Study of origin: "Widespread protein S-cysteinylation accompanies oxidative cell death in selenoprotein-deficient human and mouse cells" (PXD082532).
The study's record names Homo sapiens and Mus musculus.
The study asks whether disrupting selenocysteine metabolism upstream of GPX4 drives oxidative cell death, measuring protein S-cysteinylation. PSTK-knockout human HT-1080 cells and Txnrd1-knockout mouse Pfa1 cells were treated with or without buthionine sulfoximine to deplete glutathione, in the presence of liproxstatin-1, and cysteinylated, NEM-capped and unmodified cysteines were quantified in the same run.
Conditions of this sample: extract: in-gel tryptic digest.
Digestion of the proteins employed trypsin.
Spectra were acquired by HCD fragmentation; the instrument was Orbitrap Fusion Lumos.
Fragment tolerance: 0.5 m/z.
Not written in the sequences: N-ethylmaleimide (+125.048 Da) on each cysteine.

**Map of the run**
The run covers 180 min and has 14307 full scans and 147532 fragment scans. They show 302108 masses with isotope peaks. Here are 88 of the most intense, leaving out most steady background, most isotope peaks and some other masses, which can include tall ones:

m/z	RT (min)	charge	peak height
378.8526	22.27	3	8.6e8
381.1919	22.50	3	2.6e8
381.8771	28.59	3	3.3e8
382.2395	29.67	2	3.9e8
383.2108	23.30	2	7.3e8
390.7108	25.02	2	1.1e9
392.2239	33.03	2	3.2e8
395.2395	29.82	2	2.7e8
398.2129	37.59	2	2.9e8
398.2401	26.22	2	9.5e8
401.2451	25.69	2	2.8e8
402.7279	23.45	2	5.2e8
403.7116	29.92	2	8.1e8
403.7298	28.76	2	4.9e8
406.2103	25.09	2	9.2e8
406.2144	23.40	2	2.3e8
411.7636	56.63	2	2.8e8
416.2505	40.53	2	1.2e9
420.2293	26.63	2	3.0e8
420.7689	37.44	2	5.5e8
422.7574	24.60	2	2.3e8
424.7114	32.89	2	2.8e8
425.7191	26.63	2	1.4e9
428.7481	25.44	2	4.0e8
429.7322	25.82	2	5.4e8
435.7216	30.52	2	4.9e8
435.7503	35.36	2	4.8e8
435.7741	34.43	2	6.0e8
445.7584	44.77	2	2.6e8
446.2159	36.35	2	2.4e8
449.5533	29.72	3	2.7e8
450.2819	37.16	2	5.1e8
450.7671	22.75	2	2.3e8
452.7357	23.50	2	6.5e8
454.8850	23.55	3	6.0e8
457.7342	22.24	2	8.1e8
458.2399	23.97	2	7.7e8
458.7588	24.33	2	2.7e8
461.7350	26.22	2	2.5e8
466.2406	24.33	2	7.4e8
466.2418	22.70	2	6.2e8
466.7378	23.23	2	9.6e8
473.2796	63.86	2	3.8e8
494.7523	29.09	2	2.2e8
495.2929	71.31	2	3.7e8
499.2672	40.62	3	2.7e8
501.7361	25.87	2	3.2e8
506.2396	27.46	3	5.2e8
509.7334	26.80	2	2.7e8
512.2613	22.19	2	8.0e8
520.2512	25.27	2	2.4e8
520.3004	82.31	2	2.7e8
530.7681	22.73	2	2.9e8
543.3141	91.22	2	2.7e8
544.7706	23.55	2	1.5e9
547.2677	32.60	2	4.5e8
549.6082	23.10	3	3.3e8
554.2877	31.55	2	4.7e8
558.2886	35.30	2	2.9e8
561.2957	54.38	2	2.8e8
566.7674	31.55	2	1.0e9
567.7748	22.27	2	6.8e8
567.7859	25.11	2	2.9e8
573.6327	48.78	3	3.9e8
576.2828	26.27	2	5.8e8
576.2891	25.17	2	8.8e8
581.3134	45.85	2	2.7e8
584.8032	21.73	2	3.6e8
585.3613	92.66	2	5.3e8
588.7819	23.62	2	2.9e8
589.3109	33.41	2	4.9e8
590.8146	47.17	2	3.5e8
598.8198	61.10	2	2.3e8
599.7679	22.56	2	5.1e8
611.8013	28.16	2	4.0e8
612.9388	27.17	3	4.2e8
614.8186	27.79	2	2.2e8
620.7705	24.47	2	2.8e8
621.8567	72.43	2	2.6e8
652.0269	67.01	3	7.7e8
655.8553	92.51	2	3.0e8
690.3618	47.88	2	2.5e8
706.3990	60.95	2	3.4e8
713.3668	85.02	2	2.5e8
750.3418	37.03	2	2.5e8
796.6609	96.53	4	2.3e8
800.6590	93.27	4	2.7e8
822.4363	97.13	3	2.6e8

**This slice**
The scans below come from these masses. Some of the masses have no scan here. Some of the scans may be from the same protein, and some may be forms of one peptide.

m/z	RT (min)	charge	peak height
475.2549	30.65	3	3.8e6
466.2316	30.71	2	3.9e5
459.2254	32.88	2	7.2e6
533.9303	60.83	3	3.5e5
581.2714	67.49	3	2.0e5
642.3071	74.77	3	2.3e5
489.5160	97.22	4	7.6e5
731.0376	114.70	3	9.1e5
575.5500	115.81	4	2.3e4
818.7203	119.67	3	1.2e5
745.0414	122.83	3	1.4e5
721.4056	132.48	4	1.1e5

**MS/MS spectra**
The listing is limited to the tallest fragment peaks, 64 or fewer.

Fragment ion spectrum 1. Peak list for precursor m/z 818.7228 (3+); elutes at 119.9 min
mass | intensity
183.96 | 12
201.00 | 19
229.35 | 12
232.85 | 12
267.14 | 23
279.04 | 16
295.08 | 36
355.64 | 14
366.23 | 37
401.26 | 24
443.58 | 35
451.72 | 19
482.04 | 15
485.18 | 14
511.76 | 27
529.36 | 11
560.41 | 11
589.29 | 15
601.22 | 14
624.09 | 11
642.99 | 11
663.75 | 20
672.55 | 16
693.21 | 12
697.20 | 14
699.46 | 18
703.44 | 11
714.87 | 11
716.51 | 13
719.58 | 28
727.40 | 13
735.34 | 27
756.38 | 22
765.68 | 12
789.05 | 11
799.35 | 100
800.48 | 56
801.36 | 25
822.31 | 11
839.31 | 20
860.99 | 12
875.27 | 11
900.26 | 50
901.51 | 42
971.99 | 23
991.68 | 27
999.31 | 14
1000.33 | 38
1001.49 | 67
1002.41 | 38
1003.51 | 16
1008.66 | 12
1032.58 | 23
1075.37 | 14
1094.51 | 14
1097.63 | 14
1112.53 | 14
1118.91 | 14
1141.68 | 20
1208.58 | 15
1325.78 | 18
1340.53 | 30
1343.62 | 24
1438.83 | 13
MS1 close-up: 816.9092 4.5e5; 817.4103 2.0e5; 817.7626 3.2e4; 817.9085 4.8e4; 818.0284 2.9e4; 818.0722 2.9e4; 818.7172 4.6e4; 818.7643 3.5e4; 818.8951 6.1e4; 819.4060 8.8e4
Likeliest peptide: FFAFWGQDINNLTTPLECGR, confident
Assignments:
* 267.14 = a2
* 295.08 = b2
* 366.23 = b3
* 589.29 = y4
* 727.40 = b12^2+
* 756.38 = b6
* 799.35 = y6
* 800.48 = y6 isotope
* 900.26 = y7
* 999.31 = b8
* 1001.49 = y8
* 1002.41 = y8 isotope
* 1094.51 = b9-H2O
* 1112.53 = b9
* 1208.58 = b10-H2O
* 1340.53 = b11

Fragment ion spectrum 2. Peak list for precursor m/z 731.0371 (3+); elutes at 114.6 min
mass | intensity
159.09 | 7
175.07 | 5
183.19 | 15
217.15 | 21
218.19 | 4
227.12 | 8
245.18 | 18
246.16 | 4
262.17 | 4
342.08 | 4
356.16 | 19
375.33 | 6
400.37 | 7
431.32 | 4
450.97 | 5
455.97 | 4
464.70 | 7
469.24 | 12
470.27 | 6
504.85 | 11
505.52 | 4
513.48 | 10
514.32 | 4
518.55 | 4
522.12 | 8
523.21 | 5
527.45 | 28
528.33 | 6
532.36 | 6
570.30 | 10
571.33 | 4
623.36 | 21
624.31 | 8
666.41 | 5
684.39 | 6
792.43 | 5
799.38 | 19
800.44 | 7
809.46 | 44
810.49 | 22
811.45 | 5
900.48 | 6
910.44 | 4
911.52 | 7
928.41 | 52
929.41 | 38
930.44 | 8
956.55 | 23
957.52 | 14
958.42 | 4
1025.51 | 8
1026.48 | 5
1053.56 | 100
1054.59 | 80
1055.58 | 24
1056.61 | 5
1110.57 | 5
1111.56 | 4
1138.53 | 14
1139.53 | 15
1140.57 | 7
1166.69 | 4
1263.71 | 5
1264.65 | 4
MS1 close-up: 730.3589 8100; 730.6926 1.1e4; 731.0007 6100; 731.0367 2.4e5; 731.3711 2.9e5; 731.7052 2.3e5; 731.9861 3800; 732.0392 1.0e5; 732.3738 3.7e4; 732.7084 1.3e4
Likeliest peptide: AFHITNDEPIPFWTFLSR, confident
Assignments:
* 159.09 = W immonium
* 175.07 = y1
* 245.18 = y2-NH3
* 262.17 = y2
* 356.16 = b3
* 375.33 = y3
* 400.37 = b7^2+
* 464.70 = b8^2+
* 469.24 = b4
* 513.48 = b9^2+
* 527.45 = y8^2+
* 570.30 = b5
* 571.33 = b5 isotope
* 623.36 = y5
* 624.31 = y5 isotope
* 666.41 = b6-H2O
* 684.39 = b6
* 792.43 = y6-NH3
* 799.38 = b7
* 800.44 = b7 isotope
* 809.46 = y6
* 810.49 = y6 isotope
* 910.44 = b8-H2O
* 928.41 = b8
* 929.41 = b8 isotope
* 956.55 = y7
* 957.52 = y7 isotope
* 1025.51 = b9
* 1026.48 = b9 isotope
* 1053.56 = y8
* 1054.59 = y8 isotope
* 1138.53 = b10
* 1166.69 = y9
* 1263.71 = y10
* 1264.65 = y10 isotope

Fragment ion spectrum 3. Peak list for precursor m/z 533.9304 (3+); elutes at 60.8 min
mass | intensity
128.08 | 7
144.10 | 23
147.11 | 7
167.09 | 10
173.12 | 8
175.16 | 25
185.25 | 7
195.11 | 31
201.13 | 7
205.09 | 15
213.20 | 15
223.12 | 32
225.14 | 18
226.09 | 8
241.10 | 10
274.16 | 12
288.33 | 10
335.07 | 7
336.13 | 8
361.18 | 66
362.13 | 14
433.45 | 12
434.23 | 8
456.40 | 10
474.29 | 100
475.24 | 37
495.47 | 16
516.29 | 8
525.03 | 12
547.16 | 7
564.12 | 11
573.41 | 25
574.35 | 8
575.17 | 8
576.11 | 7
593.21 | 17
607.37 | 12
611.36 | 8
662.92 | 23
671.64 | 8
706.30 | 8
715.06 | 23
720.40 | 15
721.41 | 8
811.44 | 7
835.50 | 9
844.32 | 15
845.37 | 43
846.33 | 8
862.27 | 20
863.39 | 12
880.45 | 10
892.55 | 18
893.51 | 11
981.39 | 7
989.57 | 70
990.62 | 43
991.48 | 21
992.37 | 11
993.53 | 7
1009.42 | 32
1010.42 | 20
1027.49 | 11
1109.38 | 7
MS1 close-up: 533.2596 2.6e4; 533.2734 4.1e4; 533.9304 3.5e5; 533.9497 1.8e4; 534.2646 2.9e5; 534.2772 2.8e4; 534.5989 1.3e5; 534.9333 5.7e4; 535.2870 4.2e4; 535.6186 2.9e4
Likeliest peptide: (ac)-ESQSHPGDFVLSVR, likely
Assignments:
* 144.10 = a1
* 175.16 = y1
* 241.10 = b2-H2O
* 274.16 = y2
* 361.18 = y3
* 362.13 = y3 isotope
* 474.29 = y4
* 475.24 = y4 isotope
* 495.47 = y9^2+
* 564.12 = y10^2+ or b10^2+
* 573.41 = y5
* 574.35 = y5 isotope
* 593.21 = b5-H2O
* 607.37 = y11^2+
* 671.64 = y12^2+
* 715.06 = y13^2+
* 720.40 = y6
* 721.41 = y6 isotope
* 835.50 = y7
* 880.45 = b8
* 892.55 = y8
* 893.51 = y8 isotope
* 989.57 = y9
* 990.62 = y9 isotope
* 1009.42 = b9-H2O
* 1010.42 = b9-H2O isotope
* 1027.49 = b9

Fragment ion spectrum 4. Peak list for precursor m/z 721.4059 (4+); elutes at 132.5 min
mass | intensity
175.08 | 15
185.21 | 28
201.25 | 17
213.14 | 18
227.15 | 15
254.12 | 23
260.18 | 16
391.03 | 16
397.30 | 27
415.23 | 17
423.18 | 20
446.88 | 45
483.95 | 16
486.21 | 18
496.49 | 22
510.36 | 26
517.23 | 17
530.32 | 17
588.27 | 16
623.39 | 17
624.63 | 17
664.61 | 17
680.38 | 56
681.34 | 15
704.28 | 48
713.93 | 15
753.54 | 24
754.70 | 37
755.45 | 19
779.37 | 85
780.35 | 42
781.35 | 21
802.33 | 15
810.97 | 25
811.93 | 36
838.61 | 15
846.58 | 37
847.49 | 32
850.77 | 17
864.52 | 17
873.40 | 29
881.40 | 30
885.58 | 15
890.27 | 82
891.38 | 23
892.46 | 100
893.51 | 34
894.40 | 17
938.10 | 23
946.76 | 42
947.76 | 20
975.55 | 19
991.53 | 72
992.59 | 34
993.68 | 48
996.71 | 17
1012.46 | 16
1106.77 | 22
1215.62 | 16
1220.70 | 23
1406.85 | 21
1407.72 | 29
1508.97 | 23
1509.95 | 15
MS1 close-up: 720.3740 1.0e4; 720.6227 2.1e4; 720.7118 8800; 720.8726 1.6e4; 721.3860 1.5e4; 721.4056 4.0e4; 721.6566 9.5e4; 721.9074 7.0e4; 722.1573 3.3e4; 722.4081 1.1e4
Likeliest peptide: DHLGQEVIVLSALTGENLEQLLLHLK, confident
Assignments:
* 260.18 = y2
* 397.30 = y3
* 423.18 = b4
* 446.88 = b8^2+
* 496.49 = b9^2+
* 510.36 = y4
* 623.39 = y5
* 664.61 = y18^3+
* 680.38 = b6
* 681.34 = b6 isotope
* 754.70 = y13^2+
* 779.37 = b7
* 780.35 = b7 isotope
* 810.97 = y14^2+
* 846.58 = y15^2+ or y7-H2O
* 864.52 = y7 or a8
* 890.27 = y16^2+
* 892.46 = b8
* 893.51 = b8 isotope
* 946.76 = y17^2+
* 975.55 = y8-H2O
* 991.53 = b9
* 992.59 = b9 isotope
* 993.68 = y8
* 1106.77 = y9
* 1220.70 = y10
* 1406.85 = y12

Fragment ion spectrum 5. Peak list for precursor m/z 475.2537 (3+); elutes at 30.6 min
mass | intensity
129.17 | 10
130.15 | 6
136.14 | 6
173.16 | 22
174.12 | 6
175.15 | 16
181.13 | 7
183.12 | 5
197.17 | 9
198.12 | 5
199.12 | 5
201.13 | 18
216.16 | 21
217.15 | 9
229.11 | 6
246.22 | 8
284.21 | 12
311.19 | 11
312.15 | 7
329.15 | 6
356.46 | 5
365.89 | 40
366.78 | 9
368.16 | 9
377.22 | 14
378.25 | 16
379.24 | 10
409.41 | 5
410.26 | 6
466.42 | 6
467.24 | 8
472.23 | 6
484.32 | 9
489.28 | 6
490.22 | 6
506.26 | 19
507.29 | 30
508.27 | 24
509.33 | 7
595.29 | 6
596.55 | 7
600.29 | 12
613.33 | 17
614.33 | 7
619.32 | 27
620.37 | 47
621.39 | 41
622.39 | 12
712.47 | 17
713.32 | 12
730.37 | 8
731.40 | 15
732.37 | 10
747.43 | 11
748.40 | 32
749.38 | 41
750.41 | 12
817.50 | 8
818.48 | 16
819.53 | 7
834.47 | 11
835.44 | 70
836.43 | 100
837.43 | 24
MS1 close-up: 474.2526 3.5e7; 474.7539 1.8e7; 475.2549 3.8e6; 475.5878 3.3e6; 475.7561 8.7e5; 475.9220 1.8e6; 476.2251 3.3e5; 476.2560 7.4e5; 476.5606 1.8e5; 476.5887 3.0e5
Likeliest peptide: unidentified

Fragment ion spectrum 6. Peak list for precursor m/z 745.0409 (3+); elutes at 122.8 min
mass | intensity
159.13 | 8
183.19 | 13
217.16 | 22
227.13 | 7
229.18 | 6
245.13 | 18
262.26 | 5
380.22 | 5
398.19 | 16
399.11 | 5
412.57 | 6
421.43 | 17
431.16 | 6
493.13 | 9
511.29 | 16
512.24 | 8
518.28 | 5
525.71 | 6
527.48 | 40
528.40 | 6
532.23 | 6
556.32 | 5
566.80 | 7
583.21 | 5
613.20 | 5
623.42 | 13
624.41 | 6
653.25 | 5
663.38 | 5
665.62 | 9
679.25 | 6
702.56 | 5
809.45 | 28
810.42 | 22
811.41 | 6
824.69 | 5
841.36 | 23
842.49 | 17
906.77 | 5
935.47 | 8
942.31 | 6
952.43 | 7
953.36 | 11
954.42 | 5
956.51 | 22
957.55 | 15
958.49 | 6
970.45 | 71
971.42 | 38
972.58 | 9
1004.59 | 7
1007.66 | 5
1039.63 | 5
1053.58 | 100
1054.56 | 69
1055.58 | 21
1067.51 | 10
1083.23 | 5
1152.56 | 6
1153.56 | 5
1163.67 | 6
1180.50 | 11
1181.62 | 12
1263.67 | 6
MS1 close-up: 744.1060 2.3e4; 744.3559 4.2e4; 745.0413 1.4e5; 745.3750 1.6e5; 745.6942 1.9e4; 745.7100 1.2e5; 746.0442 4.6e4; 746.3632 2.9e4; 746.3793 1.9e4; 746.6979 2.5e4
Against scan 2, this peptide measures about 42.01 Da heavier. The peaks in common include that scan's y2, y5, y6, y7, y8, y8^2+ and y10. Shifted by that mass, divided by the ion's charge: that scan's b3 to 398.19, b4 to 511.29, b7 to 841.36, b7^2+ to 421.43, b8 to 970.45.
Likeliest peptide: (ac)-AFHITNDEPIPFWTFLSR, likely
Assignments:
* 159.13 = W immonium
* 245.13 = y2-NH3
* 262.26 = y2
* 380.22 = b3-H2O
* 398.19 = b3
* 399.11 = b3 isotope
* 421.43 = b7^2+
* 511.29 = b4
* 527.48 = y8^2+
* 623.42 = y5
* 624.41 = y5 isotope
* 809.45 = y6
* 841.36 = b7
* 952.43 = b8-H2O
* 953.36 = b8-NH3
* 954.42 = b8-NH3 isotope
* 956.51 = y7
* 957.55 = y7 isotope
* 970.45 = b8
* 971.42 = b8 isotope
* 1053.58 = y8
* 1054.56 = y8 isotope
* 1067.51 = b9
* 1180.50 = b10
* 1263.67 = y10

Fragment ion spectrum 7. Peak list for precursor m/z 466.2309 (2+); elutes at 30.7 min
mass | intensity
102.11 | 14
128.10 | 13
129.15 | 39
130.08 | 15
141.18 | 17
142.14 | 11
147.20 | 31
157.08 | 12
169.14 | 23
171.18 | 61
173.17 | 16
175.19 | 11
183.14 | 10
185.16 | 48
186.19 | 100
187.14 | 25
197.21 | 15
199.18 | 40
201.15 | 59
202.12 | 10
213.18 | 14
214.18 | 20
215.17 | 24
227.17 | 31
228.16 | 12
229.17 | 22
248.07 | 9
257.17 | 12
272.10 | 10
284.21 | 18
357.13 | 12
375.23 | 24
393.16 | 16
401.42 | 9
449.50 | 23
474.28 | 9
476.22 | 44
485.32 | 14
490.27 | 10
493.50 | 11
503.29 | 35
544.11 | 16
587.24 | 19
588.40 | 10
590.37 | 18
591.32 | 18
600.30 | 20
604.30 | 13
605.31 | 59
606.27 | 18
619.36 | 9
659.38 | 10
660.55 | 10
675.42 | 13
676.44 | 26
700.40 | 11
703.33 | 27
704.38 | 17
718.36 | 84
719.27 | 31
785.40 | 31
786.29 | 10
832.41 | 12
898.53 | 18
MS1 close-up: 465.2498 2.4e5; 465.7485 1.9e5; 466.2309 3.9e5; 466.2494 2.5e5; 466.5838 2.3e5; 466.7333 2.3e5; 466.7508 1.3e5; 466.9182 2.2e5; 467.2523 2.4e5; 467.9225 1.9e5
Likeliest peptide: NVIETCK, confident
Assignments:
* 129.15 = y1-H2O
* 147.20 = y1
* 186.19 = a2
* 197.21 = b2-NH3
* 214.18 = b2
* 375.23 = y2
* 476.22 = y3
* 605.31 = y4
* 606.27 = y4 isotope
* 700.40 = y5-H2O
* 718.36 = y5
* 719.27 = y5 isotope
* 785.40 = b6
* 786.29 = b6 isotope

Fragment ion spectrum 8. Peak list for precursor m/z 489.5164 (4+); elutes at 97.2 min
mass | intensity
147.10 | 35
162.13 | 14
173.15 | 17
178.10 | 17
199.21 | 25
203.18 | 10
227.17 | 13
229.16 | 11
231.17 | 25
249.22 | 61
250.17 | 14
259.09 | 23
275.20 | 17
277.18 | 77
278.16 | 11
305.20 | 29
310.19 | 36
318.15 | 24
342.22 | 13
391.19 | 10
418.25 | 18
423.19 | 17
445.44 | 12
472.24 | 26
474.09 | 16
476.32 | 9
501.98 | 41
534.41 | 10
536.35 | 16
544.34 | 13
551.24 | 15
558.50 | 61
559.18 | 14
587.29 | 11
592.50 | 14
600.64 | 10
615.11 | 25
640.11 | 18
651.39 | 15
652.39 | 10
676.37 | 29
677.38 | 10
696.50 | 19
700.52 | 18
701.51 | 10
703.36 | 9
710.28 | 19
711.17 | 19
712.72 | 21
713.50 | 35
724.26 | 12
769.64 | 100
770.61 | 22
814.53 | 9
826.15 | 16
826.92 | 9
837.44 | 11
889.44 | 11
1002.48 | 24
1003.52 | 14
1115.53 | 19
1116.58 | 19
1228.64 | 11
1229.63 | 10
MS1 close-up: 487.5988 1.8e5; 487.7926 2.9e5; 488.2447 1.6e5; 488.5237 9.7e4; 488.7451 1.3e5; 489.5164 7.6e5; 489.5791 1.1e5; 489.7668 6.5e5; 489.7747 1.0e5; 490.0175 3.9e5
Likeliest peptide: (ac)-VYLLYRPGHYDILYK, likely
Assignments:
* 147.10 = y1
* 277.18 = a2
* 305.20 = b2
* 310.19 = y2
* 318.15 = y7^3+
* 418.25 = b3
* 423.19 = y3
* 474.09 = b11^3+ or b7^2+
* 476.32 = y7^2+
* 536.35 = y4
* 551.24 = y13^3+
* 651.39 = y5
* 676.37 = b5-H2O
* 677.38 = b5-H2O isotope
* 710.28 = b11^2+
* 769.64 = y12^2+
* 814.53 = y6
* 826.15 = y13^2+

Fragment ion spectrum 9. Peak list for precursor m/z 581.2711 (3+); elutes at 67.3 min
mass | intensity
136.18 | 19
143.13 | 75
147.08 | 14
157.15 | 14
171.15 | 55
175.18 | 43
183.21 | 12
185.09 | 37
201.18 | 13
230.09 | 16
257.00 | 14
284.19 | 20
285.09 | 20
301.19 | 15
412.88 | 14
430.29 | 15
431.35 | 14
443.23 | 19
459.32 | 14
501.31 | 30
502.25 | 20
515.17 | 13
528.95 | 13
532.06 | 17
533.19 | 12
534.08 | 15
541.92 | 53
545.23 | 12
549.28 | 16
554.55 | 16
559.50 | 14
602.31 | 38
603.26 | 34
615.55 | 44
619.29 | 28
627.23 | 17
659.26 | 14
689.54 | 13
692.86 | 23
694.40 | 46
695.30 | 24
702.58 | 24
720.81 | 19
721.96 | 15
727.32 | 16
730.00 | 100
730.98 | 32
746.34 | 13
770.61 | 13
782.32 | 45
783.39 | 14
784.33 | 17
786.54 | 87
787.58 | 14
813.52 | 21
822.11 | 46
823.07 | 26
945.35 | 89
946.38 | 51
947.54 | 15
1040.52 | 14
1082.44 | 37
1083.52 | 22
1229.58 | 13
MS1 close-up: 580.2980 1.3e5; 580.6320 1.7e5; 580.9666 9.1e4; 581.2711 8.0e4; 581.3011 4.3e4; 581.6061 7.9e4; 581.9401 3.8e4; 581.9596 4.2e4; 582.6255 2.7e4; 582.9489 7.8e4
Likeliest peptide: VALAGTFHYYSCER, confident
Assignments:
* 136.18 = Y immonium
* 143.13 = a2
* 157.15 = y1-H2O
* 171.15 = b2
* 175.18 = y1
* 284.19 = b3
* 515.17 = y3-NH3
* 541.92 = y7^2+
* 615.55 = y8^2+
* 619.29 = y4
* 694.40 = y10^2+
* 720.81 = y11-H2O^2+
* 730.00 = y11^2+
* 782.32 = y5
* 783.39 = y5 isotope
* 784.33 = b13^2+
* 786.54 = y12^2+
* 822.11 = y13^2+
* 945.35 = y6
* 946.38 = y6 isotope
* 1082.44 = y7
* 1083.52 = y7 isotope
* 1229.58 = y8

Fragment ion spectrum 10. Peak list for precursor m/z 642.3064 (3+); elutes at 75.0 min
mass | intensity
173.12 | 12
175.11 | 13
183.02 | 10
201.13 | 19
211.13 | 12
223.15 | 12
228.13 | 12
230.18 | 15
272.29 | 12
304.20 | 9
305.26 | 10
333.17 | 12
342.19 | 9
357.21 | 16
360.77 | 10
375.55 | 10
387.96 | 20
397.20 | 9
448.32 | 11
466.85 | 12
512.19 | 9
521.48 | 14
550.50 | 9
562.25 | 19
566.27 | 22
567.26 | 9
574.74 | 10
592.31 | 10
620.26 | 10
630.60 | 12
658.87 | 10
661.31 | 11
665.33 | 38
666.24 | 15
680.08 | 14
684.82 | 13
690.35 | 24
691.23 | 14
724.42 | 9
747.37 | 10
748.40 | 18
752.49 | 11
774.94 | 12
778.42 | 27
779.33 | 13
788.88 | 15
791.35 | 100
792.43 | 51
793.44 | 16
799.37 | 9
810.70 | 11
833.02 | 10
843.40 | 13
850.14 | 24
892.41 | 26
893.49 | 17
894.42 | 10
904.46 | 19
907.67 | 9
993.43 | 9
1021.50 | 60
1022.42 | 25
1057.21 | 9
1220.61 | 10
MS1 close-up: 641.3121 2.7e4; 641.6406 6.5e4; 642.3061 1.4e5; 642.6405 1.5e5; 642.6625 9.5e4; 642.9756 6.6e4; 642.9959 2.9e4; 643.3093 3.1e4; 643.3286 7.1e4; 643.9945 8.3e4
Likeliest peptide: CTHVVINEITQEEER, confident
Assignments:
* 175.11 = y1
* 201.13 = a1
* 304.20 = y2
* 333.17 = b5^2+
* 562.25 = y4
* 566.27 = b4
* 567.26 = b4 isotope
* 574.74 = y9^2+
* 665.33 = b5
* 666.24 = b5 isotope
* 690.35 = y5
* 691.23 = y5 isotope
* 778.42 = b6
* 779.33 = b6 isotope
* 791.35 = y6
* 792.43 = y6 isotope
* 892.41 = b7
* 893.49 = b7 isotope
* 904.46 = y7
* 1021.50 = b8
* 1022.42 = b8 isotope

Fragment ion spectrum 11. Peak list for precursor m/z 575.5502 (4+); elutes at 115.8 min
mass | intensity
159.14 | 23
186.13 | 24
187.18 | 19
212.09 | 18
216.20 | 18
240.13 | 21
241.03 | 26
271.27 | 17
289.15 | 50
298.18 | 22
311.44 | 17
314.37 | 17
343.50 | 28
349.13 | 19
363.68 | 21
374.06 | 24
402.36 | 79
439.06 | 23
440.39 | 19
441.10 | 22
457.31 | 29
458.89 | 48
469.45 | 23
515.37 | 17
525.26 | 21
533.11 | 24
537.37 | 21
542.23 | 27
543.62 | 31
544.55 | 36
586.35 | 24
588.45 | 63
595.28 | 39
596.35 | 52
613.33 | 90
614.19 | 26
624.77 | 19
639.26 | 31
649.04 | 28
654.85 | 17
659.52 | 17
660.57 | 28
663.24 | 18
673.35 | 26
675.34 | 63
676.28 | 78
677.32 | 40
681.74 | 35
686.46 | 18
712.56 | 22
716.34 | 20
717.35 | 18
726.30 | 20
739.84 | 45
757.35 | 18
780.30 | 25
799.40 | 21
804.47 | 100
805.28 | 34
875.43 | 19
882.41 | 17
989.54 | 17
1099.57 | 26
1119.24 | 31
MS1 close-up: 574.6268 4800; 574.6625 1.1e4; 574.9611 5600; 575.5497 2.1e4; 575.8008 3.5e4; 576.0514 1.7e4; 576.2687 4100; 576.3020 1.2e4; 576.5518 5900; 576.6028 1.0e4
Likeliest peptide: QAALSAALQQSLQNAESWINR, confident
Assignments:
* 159.14 = W immonium
* 271.27 = b3 or y2-H2O
* 289.15 = y2
* 402.36 = y3
* 525.26 = b6-NH3
* 542.23 = b6
* 588.45 = y4
* 595.28 = b7-H2O
* 596.35 = b7-NH3
* 613.33 = b7
* 614.19 = b7 isotope
* 659.52 = y11^2+
* 675.34 = y5
* 726.30 = b8
* 804.47 = y6
* 805.28 = y6 isotope
* 875.43 = y7
* 989.54 = y8
* 1099.57 = y9-H2O

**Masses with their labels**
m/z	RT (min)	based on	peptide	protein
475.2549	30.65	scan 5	unknown	-
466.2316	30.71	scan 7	NVIETCK	NSDHL
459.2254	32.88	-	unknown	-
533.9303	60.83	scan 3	(ac)-ESQSHPGDFVLSVR (uncertain)	PTPN11, if the peptide is right
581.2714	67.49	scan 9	VALAGTFHYYSCER	NSDHL
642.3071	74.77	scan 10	CTHVVINEITQEEER	ANO6
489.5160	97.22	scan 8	(ac)-VYLLYRPGHYDILYK (uncertain)	OTUB1, if the peptide is right
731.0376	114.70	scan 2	AFHITNDEPIPFWTFLSR	NSDHL
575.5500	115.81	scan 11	QAALSAALQQSLQNAESWINR	DIP2B
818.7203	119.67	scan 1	FFAFWGQDINNLTTPLECGR	PDPR
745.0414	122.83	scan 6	(ac)-AFHITNDEPIPFWTFLSR (uncertain)	NSDHL, if the peptide is right
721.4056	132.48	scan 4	DHLGQEVIVLSALTGENLEQLLLHLK	MTG2

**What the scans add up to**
- Scans 2, 7 and 9: 3 peptides of Sterol-4-alpha-carboxylate 3-dehydrogenase, decarboxylating (NSDHL, Q15738, Homo sapiens). These scans cover residues 127-133, 264-281 and 329-342 of its 373 residues. Scan 6 may belong here too.